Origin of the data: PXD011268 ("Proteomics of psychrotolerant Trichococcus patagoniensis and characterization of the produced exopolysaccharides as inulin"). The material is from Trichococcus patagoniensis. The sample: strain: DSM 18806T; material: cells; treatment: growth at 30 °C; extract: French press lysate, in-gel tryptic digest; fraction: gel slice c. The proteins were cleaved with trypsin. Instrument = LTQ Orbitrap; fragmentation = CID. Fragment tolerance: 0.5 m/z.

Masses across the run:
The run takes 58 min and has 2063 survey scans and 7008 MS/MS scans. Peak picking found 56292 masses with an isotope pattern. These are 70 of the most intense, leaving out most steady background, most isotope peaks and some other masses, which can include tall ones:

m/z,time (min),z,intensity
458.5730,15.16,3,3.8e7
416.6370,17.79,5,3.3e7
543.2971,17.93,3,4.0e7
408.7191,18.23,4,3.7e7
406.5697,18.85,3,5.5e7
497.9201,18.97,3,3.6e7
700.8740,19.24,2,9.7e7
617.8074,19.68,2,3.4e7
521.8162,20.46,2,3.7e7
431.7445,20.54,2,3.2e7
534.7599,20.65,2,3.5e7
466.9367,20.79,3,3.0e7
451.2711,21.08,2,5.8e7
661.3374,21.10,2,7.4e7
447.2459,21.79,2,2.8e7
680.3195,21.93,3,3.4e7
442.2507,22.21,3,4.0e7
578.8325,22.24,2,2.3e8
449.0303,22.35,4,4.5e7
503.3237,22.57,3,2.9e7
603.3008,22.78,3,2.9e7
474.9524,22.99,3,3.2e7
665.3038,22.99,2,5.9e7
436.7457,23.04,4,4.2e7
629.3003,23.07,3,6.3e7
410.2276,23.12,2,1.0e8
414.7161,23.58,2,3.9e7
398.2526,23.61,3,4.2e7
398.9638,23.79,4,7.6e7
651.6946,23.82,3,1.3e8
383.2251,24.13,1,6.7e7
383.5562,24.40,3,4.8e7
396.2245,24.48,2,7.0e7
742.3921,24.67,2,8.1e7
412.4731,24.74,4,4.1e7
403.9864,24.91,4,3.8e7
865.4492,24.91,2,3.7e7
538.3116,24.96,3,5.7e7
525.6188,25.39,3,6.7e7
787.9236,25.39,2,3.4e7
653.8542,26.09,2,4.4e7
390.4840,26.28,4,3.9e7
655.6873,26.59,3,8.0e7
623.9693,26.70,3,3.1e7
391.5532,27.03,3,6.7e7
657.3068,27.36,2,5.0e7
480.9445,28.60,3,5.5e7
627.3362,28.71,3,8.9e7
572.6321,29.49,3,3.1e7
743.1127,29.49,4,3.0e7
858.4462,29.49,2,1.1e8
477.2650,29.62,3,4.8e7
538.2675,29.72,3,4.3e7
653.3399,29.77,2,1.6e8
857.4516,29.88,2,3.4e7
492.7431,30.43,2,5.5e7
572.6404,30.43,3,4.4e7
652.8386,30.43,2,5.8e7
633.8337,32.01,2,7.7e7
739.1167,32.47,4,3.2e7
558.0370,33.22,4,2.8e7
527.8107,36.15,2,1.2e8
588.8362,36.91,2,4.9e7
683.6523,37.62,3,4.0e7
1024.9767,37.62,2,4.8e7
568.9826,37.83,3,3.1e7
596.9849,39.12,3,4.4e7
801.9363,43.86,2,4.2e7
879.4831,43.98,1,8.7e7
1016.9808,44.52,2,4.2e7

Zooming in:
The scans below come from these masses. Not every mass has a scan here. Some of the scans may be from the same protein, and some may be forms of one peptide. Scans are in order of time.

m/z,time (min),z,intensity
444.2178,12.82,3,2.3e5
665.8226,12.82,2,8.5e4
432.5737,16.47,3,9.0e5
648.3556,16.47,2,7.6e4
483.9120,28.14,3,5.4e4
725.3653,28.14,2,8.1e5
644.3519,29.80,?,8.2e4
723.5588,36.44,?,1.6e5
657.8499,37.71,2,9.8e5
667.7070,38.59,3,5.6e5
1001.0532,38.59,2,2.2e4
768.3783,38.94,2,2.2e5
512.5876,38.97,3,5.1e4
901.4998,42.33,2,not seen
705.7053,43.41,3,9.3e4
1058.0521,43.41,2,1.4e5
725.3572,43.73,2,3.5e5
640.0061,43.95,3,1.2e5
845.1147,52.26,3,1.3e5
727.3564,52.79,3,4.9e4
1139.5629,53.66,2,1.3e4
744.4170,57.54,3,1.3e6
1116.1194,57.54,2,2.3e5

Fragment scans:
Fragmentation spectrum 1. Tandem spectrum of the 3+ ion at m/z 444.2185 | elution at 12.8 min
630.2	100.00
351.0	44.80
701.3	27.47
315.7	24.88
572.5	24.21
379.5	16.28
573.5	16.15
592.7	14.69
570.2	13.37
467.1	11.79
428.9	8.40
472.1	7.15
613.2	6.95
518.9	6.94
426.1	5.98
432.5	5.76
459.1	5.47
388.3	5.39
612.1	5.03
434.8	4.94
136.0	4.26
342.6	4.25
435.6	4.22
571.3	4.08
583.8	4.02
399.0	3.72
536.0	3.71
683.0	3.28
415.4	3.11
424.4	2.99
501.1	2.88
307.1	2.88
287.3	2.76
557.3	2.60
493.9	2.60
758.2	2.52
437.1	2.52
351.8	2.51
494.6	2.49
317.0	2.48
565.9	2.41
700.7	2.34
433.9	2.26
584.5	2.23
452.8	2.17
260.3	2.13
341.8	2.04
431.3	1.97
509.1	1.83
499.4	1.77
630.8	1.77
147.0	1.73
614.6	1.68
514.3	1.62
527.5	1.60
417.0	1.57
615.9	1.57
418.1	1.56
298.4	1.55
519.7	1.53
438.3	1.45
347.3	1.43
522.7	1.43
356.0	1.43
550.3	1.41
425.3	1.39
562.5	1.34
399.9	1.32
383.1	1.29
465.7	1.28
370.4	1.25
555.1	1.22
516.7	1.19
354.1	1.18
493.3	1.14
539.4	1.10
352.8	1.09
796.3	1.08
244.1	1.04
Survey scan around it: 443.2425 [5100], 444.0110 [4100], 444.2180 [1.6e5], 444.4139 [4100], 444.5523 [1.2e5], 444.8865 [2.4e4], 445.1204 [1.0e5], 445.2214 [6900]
Matches:
  HAEEYAGNAQLK [0.99]
Assigned peaks:
  260.3 y2
  388.3 y3
  459.1 y4
  467.1 b4
  758.2 b7
  379.5 b7++
  472.1 b9++
  592.7 b11++
  315.7 y6++ or b5++
  351.0 b6++ or y7++
  630.2 b5 or y6
  701.3 y7 or b6
  136.0 Imm-Y

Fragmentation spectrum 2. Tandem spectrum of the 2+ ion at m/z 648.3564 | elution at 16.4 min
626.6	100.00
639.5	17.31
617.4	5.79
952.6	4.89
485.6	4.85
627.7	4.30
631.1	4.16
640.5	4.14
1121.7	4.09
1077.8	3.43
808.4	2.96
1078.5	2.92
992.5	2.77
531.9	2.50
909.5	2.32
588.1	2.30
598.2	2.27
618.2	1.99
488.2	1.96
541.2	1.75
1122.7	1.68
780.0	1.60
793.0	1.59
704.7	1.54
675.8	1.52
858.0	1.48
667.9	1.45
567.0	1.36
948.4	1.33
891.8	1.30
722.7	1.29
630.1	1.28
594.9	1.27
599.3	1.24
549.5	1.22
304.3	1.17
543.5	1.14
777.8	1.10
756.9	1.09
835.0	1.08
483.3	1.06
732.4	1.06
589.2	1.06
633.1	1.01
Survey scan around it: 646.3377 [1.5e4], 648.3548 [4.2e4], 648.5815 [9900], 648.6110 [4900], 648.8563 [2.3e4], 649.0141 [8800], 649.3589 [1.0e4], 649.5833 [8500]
Matches:
  TPQPVREAIER [0.99]
Assigned peaks:
  808.4 b7
  992.5 b9
  1121.7 b10
  952.6 y8-NH3
  639.5 precursor-H2O++
  1122.7 b10 isotope

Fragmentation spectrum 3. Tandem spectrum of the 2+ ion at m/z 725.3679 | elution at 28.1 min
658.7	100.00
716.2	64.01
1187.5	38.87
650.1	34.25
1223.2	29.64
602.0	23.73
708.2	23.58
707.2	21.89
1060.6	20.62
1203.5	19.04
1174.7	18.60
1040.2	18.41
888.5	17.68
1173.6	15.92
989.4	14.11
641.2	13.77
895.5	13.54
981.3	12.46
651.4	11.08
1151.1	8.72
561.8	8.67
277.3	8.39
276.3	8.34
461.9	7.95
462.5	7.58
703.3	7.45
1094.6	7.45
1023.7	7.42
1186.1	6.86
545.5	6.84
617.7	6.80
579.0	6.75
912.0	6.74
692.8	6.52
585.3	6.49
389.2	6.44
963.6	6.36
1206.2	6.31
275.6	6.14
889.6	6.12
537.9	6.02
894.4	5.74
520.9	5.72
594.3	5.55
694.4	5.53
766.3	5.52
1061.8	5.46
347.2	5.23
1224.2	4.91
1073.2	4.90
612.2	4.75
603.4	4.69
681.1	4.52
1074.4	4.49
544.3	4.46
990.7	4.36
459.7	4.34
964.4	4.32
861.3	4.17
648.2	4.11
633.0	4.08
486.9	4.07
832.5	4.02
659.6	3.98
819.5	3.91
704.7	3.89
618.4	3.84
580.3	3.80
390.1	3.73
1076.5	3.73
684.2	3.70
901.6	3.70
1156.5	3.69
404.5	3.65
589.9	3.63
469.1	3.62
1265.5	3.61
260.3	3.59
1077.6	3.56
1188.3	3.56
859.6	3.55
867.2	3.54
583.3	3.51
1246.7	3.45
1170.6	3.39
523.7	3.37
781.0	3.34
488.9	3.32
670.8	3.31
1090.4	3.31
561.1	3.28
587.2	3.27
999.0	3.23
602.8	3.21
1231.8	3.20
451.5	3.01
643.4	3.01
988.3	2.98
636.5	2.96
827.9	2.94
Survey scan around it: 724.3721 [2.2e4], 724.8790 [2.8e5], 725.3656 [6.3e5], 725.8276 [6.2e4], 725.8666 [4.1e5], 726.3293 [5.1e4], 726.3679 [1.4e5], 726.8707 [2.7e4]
Matches:
  IIELNTNNKFED [0.99]
Assigned peaks:
  537.9 y4
  867.2 y7
  981.3 y8
  1223.2 y10
  469.1 b4
  583.3 b5
  684.2 b6
  1040.2 b9
  1187.5 b10
  658.7 b11++
  716.2 precursor-H2O++
  1188.3 b10 isotope
  1224.2 y10 isotope

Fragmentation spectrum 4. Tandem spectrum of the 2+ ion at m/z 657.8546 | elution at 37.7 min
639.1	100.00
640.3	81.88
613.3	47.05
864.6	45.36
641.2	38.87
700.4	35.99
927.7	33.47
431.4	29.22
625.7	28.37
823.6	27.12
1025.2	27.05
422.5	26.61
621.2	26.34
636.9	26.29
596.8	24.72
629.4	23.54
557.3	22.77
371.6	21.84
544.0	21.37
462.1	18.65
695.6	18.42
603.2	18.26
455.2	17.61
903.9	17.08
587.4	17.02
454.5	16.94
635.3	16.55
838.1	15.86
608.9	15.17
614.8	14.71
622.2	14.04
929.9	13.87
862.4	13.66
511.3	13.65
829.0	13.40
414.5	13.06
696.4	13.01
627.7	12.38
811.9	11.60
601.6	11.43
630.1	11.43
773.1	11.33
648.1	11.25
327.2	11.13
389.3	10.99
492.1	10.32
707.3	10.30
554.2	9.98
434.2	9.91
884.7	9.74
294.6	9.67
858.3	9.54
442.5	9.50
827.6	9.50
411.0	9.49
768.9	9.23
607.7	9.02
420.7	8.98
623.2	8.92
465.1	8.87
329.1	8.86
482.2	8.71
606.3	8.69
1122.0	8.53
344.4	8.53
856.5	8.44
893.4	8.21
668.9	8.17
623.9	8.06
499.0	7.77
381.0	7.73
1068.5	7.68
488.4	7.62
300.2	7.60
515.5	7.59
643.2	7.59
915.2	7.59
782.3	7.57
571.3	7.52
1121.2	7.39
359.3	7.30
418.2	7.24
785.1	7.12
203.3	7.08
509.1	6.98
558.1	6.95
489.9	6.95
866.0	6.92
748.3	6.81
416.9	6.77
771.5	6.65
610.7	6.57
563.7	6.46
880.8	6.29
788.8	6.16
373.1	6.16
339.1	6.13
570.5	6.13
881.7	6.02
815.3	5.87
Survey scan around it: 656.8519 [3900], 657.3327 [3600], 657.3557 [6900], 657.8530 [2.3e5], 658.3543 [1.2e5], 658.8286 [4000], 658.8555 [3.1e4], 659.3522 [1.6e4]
Matches:
  EGDELAVLVVDR [0.90]
Assigned peaks:
  389.3 y3
  700.4 y6
  771.5 y7
  544.0 b5
  1025.2 b10

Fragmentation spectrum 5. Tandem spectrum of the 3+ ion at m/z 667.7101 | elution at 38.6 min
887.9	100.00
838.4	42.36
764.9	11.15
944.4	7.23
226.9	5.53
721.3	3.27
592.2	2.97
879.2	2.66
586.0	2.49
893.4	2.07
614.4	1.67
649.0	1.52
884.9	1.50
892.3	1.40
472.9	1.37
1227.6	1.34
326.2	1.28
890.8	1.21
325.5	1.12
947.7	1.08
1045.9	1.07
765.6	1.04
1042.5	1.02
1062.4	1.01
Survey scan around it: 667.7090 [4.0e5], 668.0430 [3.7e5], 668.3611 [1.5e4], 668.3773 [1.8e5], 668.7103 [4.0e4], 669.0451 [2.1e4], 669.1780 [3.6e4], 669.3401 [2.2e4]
Matches:
  ILVFSDVGQSELEPIRAK [0.99]
Assigned peaks:
  1042.5 y9
  586.0 y10++
  1227.6 y11
  721.3 y13++
  764.9 y14++
  838.4 y15++
  887.9 y16++
  592.2 y16+++
  944.4 y17++
  326.2 b3
  879.2 y16-H2O++

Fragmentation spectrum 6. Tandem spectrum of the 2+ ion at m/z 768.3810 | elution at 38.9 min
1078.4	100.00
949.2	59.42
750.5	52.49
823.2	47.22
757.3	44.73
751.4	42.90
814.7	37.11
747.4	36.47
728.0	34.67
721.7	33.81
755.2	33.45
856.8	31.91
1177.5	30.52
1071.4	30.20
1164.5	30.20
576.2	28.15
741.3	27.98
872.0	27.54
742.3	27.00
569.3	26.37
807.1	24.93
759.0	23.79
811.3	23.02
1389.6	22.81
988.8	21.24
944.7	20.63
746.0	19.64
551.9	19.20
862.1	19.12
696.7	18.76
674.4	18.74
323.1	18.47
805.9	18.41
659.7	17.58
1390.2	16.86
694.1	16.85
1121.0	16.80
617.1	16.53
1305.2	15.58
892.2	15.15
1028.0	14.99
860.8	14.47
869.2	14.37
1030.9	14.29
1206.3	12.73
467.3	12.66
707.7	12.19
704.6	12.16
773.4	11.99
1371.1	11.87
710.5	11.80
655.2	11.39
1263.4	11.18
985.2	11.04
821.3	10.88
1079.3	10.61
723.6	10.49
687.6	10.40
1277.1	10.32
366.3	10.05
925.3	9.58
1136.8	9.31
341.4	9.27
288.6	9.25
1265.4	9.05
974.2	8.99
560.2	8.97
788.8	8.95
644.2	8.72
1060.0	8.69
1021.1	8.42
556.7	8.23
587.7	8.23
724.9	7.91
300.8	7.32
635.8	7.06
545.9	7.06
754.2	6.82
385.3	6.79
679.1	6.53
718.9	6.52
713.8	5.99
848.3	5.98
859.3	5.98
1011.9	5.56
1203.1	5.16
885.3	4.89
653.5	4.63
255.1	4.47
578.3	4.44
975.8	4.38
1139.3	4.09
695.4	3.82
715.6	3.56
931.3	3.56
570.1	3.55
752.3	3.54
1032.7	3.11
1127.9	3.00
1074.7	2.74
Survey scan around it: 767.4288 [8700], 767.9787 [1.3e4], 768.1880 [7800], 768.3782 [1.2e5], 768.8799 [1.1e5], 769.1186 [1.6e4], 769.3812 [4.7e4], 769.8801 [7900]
Matches:
  EAGTVEGAFNLNWK [0.99]
Assigned peaks:
  560.2 y4
  674.4 y5
  821.3 y6
  892.2 y7
  949.2 y8
  1078.4 y9
  1177.5 y10
  644.2 b7
  1389.6 b13
  569.3 b6-H2O
  1071.4 b11-H2O
  570.1 b6-H2O isotope
  1079.3 y9 isotope

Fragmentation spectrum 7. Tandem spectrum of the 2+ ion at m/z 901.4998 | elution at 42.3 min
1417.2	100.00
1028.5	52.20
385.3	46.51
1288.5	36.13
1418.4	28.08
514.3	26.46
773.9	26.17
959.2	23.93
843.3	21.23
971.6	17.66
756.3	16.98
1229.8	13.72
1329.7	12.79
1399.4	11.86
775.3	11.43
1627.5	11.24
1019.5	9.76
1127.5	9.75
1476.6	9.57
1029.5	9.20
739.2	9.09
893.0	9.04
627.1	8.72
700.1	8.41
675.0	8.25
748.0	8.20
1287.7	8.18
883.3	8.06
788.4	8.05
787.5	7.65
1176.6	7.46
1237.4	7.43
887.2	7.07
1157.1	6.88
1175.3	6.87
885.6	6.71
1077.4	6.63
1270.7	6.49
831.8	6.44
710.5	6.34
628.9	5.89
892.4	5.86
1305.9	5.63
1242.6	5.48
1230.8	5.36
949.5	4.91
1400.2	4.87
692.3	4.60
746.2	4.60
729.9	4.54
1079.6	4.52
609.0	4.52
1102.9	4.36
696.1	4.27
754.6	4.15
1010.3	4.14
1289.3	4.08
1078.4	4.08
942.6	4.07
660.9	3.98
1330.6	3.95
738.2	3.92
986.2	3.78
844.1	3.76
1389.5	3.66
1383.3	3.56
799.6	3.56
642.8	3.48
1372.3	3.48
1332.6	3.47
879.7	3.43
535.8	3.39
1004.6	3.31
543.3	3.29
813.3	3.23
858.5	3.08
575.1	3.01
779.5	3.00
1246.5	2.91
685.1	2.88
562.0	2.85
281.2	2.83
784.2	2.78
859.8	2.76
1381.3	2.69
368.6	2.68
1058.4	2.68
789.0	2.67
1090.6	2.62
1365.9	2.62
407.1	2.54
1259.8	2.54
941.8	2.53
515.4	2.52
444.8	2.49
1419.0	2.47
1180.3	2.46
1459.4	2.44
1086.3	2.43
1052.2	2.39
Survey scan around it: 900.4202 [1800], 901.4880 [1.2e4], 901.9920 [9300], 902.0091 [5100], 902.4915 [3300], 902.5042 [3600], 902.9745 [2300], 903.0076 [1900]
Against scan 5, this peptide measures about 199.12 Da lighter. Moved by the same mass, divided by the ion's charge: scan 5's y9 to 843.3 (y7 here), y11 to 1028.5 (y9 here), y16++ to 788.4 (y14++ here).
Matches:
  ILVFSDVGQSELEPIR [0.90]
Assigned peaks:
  385.3 y3
  514.3 y4
  627.1 y5
  843.3 y7
  971.6 y8
  1028.5 y9
  1127.5 y10
  1242.6 y11
  1329.7 y12
  1476.6 y13
  788.4 y14++
  675.0 b6
  959.2 b9
  1175.3 b11
  1288.5 b12
  1417.2 b13
  1627.5 b15
  738.2 y6-H2O
  1010.3 y9-H2O
  813.3 b8-H2O
  1399.4 b13-H2O
  746.2 a7
  739.2 y6-NH3 or y13++
  756.3 y6 or b7-H2O
  515.4 y4 isotope
  844.1 y7 isotope
  1289.3 b12 isotope
  1330.6 y12 isotope
  1418.4 b13 isotope

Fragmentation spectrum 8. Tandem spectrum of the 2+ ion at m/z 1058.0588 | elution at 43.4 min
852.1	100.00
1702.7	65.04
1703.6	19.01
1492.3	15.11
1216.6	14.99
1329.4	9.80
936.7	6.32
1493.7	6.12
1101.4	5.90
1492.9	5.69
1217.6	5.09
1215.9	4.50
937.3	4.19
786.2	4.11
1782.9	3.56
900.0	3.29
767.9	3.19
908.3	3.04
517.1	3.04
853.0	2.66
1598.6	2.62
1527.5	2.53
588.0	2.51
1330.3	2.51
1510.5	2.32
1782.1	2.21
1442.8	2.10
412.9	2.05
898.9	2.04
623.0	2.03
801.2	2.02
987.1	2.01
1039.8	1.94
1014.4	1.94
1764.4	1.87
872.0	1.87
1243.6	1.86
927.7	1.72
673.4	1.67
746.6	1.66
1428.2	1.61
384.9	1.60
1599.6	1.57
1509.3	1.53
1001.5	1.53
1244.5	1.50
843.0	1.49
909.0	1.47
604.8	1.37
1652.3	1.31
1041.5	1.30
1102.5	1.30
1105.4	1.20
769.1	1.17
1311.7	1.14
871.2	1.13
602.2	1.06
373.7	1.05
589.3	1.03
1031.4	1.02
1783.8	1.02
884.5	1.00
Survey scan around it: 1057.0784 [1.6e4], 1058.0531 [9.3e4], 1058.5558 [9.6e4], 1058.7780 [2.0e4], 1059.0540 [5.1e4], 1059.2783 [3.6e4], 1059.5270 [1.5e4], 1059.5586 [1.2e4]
Matches:
  EIGIPIYIDNDANVAALGEK [0.99]
Assigned peaks:
  517.1 y5
  588.0 y6
  801.2 y8
  1101.4 y11
  1216.6 y12
  1329.4 y13
  1492.3 y14
  1702.7 y16
  852.1 y16++
  908.3 y17++
  936.7 y18++
  412.9 b4
  623.0 b6
  786.2 b7
  1527.5 b14
  1598.6 b15
  1782.9 b17
  1510.5 b14-NH3
  1102.5 y11 isotope
  1217.6 y12 isotope
  1330.3 y13 isotope
  1599.6 b15 isotope
  1703.6 y16 isotope
  1783.8 b17 isotope

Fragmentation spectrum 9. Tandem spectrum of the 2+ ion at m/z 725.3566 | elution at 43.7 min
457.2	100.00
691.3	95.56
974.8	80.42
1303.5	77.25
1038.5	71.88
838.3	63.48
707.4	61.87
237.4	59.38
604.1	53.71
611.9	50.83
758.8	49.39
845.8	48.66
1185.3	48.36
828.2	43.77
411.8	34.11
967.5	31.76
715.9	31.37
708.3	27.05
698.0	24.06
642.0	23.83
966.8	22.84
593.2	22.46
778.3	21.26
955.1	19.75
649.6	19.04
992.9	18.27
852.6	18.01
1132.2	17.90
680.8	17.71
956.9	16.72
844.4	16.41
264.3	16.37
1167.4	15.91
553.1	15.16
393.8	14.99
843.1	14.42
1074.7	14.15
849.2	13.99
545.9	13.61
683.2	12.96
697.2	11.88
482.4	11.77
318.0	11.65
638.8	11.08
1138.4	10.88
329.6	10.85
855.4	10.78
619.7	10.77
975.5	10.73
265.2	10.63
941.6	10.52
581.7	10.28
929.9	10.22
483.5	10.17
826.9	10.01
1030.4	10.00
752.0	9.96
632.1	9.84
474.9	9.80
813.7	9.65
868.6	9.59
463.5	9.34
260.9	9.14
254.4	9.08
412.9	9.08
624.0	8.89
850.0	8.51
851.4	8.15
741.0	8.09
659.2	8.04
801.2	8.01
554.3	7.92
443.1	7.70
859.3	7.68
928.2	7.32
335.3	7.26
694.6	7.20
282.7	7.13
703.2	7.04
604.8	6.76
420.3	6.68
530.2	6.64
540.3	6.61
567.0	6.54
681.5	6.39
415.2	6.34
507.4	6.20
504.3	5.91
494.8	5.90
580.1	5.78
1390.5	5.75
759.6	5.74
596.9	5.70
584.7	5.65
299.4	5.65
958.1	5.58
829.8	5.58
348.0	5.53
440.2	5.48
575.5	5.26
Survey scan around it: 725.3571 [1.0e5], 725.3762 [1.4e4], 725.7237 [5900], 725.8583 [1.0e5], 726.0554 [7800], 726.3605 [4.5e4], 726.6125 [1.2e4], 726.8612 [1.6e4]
Matches:
  TYFAEFSFPNVK [0.99]
Assigned peaks:
  457.2 y4
  604.1 y5
  691.3 y6
  838.3 y7
  967.5 y8
  1038.5 y9
  1185.3 y10
  593.2 y10++
  411.8 b3
  611.9 b5
  1303.5 b11
  440.2 y4-NH3
  1167.4 y10-H2O
  828.2 b7-H2O
  715.9 precursor-H2O++
  412.9 b3 isotope

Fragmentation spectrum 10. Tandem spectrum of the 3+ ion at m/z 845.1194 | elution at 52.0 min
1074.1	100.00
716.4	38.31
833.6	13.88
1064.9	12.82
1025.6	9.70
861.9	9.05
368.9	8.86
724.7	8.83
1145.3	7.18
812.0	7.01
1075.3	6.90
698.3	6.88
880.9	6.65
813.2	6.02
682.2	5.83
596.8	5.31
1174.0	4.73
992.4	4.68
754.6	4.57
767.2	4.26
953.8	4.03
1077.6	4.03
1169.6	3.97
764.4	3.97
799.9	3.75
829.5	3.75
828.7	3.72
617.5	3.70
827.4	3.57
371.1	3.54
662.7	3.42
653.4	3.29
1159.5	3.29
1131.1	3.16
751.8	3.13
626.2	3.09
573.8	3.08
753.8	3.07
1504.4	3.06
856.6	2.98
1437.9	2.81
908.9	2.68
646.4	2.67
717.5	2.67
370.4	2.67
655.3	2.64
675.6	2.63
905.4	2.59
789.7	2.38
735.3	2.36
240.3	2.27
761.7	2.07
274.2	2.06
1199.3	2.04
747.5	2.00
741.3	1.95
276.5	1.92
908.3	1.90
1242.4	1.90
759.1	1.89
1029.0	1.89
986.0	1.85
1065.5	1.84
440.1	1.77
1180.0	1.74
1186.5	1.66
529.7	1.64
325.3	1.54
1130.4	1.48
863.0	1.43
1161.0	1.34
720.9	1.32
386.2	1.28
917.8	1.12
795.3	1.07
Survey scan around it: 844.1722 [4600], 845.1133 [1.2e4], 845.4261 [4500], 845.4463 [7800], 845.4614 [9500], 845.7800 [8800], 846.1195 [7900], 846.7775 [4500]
Matches:
  WSIPTNINDEGTHIVPDIIASIK [0.98]
Assigned peaks:
  856.6 y8
  861.9 y16++
  1025.6 y19++
  1074.1 y20++
  716.4 y20+++
  274.2 b2
  1064.9 y20-H2O++
  724.7 b13-H2O++

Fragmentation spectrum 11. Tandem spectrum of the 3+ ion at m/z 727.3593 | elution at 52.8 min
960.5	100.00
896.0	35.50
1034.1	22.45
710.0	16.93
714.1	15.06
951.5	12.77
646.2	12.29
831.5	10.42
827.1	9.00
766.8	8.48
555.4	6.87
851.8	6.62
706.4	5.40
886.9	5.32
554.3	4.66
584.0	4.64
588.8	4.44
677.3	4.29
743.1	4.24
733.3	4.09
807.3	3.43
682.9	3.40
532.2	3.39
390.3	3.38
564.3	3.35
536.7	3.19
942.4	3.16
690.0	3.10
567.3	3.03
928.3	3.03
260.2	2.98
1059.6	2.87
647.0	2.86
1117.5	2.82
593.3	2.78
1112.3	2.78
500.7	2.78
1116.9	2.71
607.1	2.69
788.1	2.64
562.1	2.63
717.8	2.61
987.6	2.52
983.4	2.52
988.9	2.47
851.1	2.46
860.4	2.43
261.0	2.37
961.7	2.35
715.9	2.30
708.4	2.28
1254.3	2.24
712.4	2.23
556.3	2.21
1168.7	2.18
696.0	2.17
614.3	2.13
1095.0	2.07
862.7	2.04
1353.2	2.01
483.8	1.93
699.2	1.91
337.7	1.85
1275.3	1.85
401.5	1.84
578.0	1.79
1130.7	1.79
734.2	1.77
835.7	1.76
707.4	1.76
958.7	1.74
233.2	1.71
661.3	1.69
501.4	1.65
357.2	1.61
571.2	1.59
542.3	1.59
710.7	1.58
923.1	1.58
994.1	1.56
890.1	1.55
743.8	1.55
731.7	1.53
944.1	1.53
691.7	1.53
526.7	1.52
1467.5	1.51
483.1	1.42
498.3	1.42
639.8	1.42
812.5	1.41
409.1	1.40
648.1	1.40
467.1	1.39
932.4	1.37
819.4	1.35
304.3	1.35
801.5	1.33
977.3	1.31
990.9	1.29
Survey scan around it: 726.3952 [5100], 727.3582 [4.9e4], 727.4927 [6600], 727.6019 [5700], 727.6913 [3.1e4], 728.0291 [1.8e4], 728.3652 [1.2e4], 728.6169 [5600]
Matches:
  IFEEELQDLHVLFSEM(ox)GK [0.99]
Assigned peaks:
  567.3 y5
  714.1 y6
  827.1 y7
  532.2 y9++
  588.8 y10++
  646.2 y11++
  710.0 y12++
  766.8 y13++
  831.5 y14++
  896.0 y15++
  960.5 y16++
  1034.1 y17++
  1117.5 b9
  677.3 b11++
  807.3 b13++
  988.9 b16++
  951.5 y16-H2O++
  743.1 b6-H2O

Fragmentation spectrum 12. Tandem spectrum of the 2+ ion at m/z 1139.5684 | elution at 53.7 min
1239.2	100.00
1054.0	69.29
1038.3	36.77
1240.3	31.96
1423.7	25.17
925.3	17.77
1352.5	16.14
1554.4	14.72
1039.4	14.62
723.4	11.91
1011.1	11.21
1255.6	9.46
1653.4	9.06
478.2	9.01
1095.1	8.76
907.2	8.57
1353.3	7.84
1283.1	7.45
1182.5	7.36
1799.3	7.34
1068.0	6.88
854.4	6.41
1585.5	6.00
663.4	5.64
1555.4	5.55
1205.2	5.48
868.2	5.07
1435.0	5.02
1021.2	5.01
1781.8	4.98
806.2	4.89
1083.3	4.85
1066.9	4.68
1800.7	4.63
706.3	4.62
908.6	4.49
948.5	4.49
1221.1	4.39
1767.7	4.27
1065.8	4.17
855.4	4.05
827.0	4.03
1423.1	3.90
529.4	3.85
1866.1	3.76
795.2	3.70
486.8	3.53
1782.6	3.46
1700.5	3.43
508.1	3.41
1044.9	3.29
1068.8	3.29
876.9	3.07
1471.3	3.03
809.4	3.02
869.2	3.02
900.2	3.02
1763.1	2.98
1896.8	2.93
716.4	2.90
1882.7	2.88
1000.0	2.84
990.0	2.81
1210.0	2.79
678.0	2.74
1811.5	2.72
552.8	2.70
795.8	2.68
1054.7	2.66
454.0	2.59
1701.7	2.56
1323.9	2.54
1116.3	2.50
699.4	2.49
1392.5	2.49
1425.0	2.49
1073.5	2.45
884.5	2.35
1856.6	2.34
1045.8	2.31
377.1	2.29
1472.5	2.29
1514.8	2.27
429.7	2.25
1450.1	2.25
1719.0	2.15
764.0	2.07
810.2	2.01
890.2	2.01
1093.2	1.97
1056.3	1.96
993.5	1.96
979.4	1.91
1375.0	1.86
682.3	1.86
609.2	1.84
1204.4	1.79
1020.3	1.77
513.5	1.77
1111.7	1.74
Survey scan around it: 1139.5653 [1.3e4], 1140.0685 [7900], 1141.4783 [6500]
Matches:
  GIPLENVMAIGDNFNDVSMLK at M+1 [0.99]
Assigned peaks:
  478.2 y4
  806.2 y7
  1239.2 y11
  1352.5 y12
  1423.7 y13
  1554.4 y14
  1653.4 y15
  1767.7 y16
  1896.8 y17
  1054.0 y19++
  723.4 b7
  854.4 b8
  925.3 b9
  1038.3 b10
  1585.5 b15
  1700.5 b16
  706.3 b7-NH3
  907.2 b9-H2O
  1781.8 b17-H2O
  855.4 b8 isotope
  1039.4 b10 isotope
  1240.3 y11 isotope
  1555.4 y14 isotope
  1701.7 b16 isotope

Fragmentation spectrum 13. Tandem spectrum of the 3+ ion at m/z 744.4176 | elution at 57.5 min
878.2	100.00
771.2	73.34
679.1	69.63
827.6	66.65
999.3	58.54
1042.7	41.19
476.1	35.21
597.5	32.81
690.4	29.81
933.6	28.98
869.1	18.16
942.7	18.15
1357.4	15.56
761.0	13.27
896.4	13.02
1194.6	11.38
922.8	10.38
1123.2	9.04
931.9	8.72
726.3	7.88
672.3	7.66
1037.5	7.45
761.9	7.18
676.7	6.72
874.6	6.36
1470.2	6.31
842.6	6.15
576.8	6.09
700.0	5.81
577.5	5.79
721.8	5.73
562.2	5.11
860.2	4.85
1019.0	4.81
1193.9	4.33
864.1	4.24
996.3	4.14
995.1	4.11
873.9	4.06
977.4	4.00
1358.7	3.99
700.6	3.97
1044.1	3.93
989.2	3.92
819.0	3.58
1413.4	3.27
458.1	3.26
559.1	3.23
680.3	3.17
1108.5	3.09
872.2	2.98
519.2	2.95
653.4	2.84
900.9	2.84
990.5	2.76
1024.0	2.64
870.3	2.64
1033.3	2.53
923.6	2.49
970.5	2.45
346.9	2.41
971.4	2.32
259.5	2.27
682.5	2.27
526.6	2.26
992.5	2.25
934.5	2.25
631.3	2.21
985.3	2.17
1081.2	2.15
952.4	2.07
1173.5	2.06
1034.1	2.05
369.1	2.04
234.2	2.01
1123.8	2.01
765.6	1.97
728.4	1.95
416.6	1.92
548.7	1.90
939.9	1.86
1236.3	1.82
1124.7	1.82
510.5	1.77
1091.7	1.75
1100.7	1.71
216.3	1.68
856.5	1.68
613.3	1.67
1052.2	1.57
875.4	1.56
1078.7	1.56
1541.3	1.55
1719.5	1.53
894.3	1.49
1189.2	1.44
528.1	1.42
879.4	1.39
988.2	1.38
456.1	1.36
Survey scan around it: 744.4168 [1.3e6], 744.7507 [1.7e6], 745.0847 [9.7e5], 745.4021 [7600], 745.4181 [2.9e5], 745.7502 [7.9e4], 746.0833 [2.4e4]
Matches:
  LAALGNDAGIVGAAYLALTEISK [0.99]
Assigned peaks:
  234.2 y2
  476.1 y4
  690.4 y6
  761.0 y7
  874.6 y8
  1037.5 y9
  519.2 y9++
  1108.5 y10
  931.9 y19++
  1024.0 y21++
  369.1 b4
  726.3 b8
  896.4 b10
  562.2 b13++
  1194.6 b14
  597.5 b14++
  1357.4 b15
  679.1 b15++
  771.2 b17++
  827.6 b18++
  878.2 b19++
  942.7 b20++
  999.3 b21++
  1042.7 b22++
  458.1 y4-H2O
  559.1 y5-H2O
  672.3 y6-H2O
  922.8 y19-H2O++
  977.4 b11-H2O
  819.0 b18-H2O++
  990.5 b21-H2O++
  761.9 y7 isotope

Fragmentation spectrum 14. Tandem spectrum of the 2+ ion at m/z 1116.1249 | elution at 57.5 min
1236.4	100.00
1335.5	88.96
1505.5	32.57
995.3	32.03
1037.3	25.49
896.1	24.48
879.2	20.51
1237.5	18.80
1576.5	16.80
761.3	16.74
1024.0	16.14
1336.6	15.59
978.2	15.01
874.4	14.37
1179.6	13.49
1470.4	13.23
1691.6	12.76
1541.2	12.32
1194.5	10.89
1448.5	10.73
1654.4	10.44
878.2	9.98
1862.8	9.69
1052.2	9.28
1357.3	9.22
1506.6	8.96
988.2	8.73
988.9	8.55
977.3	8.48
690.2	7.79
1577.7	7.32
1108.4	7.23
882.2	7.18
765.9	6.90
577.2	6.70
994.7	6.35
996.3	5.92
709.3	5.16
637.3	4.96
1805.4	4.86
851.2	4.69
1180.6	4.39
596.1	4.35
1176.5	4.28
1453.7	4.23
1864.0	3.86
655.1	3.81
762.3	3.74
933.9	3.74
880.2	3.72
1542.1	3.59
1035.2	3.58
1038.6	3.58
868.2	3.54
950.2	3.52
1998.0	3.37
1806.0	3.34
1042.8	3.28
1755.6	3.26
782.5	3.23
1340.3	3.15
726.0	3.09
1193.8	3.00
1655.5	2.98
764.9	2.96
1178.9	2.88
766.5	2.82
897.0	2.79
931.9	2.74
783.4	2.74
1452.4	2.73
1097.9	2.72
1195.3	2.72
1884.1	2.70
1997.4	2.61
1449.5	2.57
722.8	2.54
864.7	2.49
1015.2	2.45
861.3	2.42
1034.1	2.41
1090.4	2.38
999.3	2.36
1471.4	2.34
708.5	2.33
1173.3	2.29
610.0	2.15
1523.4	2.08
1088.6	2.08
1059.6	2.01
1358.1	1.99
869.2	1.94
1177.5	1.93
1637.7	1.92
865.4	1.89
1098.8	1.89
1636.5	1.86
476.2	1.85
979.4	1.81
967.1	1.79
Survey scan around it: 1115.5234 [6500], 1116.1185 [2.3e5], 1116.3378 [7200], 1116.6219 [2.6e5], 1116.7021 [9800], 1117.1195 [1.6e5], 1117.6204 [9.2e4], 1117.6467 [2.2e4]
The same neutral mass as scan 13, at another charge and at about the same time. Recurring here: that scan's b15, y6, y7, y8, y9, y10, y19++ and y21++.
Matches:
  LAALGNDAGIVGAAYLALTEISK [0.99]
Assigned peaks:
  577.2 y5
  690.2 y6
  761.3 y7
  874.4 y8
  1037.3 y9
  1108.4 y10
  1179.6 y11
  1236.4 y12
  1335.5 y13
  1448.5 y14
  1505.5 y15
  1576.5 y16
  1691.6 y17
  1862.8 y19
  931.9 y19++
  988.2 y20++
  1024.0 y21++
  655.1 b7
  726.0 b8
  896.1 b10
  995.3 b11
  1052.2 b12
  1194.5 b14
  1357.3 b15
  1470.4 b16
  1654.4 b18
  1755.6 b19
  1090.4 y10-H2O
  878.2 b10-H2O
  879.2 b10-NH3
  977.3 b11-H2O
  978.2 b11-NH3
  1035.2 b12-NH3
  1176.5 b14-H2O
  1340.3 b15-NH3
  1452.4 b16-H2O
  1523.4 b17-H2O
  868.2 a10
  762.3 y7 isotope
  880.2 b10-NH3 isotope
  897.0 b10 isotope
  979.4 b11-NH3 isotope
  996.3 b11 isotope
  1180.6 y11 isotope
  1195.3 b14 isotope
  1237.5 y12 isotope
  1336.6 y13 isotope
  1449.5 y14 isotope
  1471.4 b16 isotope
  1506.6 y15 isotope
  1655.5 b18 isotope
  1864.0 y19 isotope

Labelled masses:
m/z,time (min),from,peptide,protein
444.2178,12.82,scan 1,HAEEYAGNAQLK,Glucokinase (A0A2T5ILJ1)
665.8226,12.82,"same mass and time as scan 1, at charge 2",HAEEYAGNAQLK,Glucokinase (A0A2T5ILJ1)
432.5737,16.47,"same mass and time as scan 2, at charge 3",TPQPVREAIER,Glucokinase (A0A2T5ILJ1)
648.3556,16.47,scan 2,TPQPVREAIER,Glucokinase (A0A2T5ILJ1)
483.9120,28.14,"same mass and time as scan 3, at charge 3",IIELNTNNKFED,Phosphate-specific transport system accessory protein PhoU (A0A2T5IMH4)
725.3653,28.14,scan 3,IIELNTNNKFED,Phosphate-specific transport system accessory protein PhoU (A0A2T5IMH4)
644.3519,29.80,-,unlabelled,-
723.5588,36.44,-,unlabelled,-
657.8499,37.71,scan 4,EGDELAVLVVDR,Glucokinase (A0A2T5ILJ1)
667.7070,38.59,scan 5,ILVFSDVGQSELEPIRAK,Cof subfamily protein (Haloacid dehalogenase superfamily)/HAD superfamily hydrolase (TIGR01484 family) (A0A2T5IBP5)
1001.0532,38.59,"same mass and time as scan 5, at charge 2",ILVFSDVGQSELEPIRAK,Cof subfamily protein (Haloacid dehalogenase superfamily)/HAD superfamily hydrolase (TIGR01484 family) (A0A2T5IBP5)
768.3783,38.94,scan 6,EAGTVEGAFNLNWK,Glucokinase (A0A2T5ILJ1)
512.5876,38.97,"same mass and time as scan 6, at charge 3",EAGTVEGAFNLNWK,Glucokinase (A0A2T5ILJ1)
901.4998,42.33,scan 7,ILVFSDVGQSELEPIR,Cof subfamily protein (Haloacid dehalogenase superfamily)/HAD superfamily hydrolase (TIGR01484 family) (A0A2T5IBP5)
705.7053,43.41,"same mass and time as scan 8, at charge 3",EIGIPIYIDNDANVAALGEK,Glucokinase (A0A2T5ILJ1)
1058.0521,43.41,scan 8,EIGIPIYIDNDANVAALGEK,Glucokinase (A0A2T5ILJ1)
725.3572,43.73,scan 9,TYFAEFSFPNVK,Glucokinase (A0A2T5ILJ1)
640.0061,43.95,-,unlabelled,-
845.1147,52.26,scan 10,WSIPTNINDEGTHIVPDIIASIK,Glucokinase (A0A2T5ILJ1)
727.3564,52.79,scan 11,IFEEELQDLHVLFSEM(ox)GK,Phosphate-specific transport system accessory protein PhoU (A0A2T5IMH4)
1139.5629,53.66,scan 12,GIPLENVMAIGDNFNDVSMLK at M+1,Cof subfamily protein (Haloacid dehalogenase superfamily)/HAD superfamily hydrolase (TIGR01484 family) (A0A2T5IBP5)
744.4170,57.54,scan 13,LAALGNDAGIVGAAYLALTEISK,Glucokinase (A0A2T5ILJ1)
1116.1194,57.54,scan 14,LAALGNDAGIVGAAYLALTEISK,Glucokinase (A0A2T5ILJ1)

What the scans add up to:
- Scans 1, 2, 4, 6, 8, 9, 10, 13 and 14: 8 peptides of Glucokinase (C8U37_10717, A0A2T5ILJ1). These scans cover residues 30-52, 79-123, 200-211, 231-242, 282-293 and 300-322 of its 322 residues.
- Scans 3 and 11: 2 peptides of Phosphate-specific transport system accessory protein PhoU (C8U37_106149, A0A2T5IMH4). These scans cover residues 4-21 and 213-224 of its 224 residues.
- Scans 5, 7 and 12: 3 peptides of Cof subfamily protein (Haloacid dehalogenase superfamily)/HAD superfamily hydrolase (TIGR01484 family) (C8U37_12317, A0A2T5IBP5). These scans cover residues 171-188 and 226-246 of its 289 residues.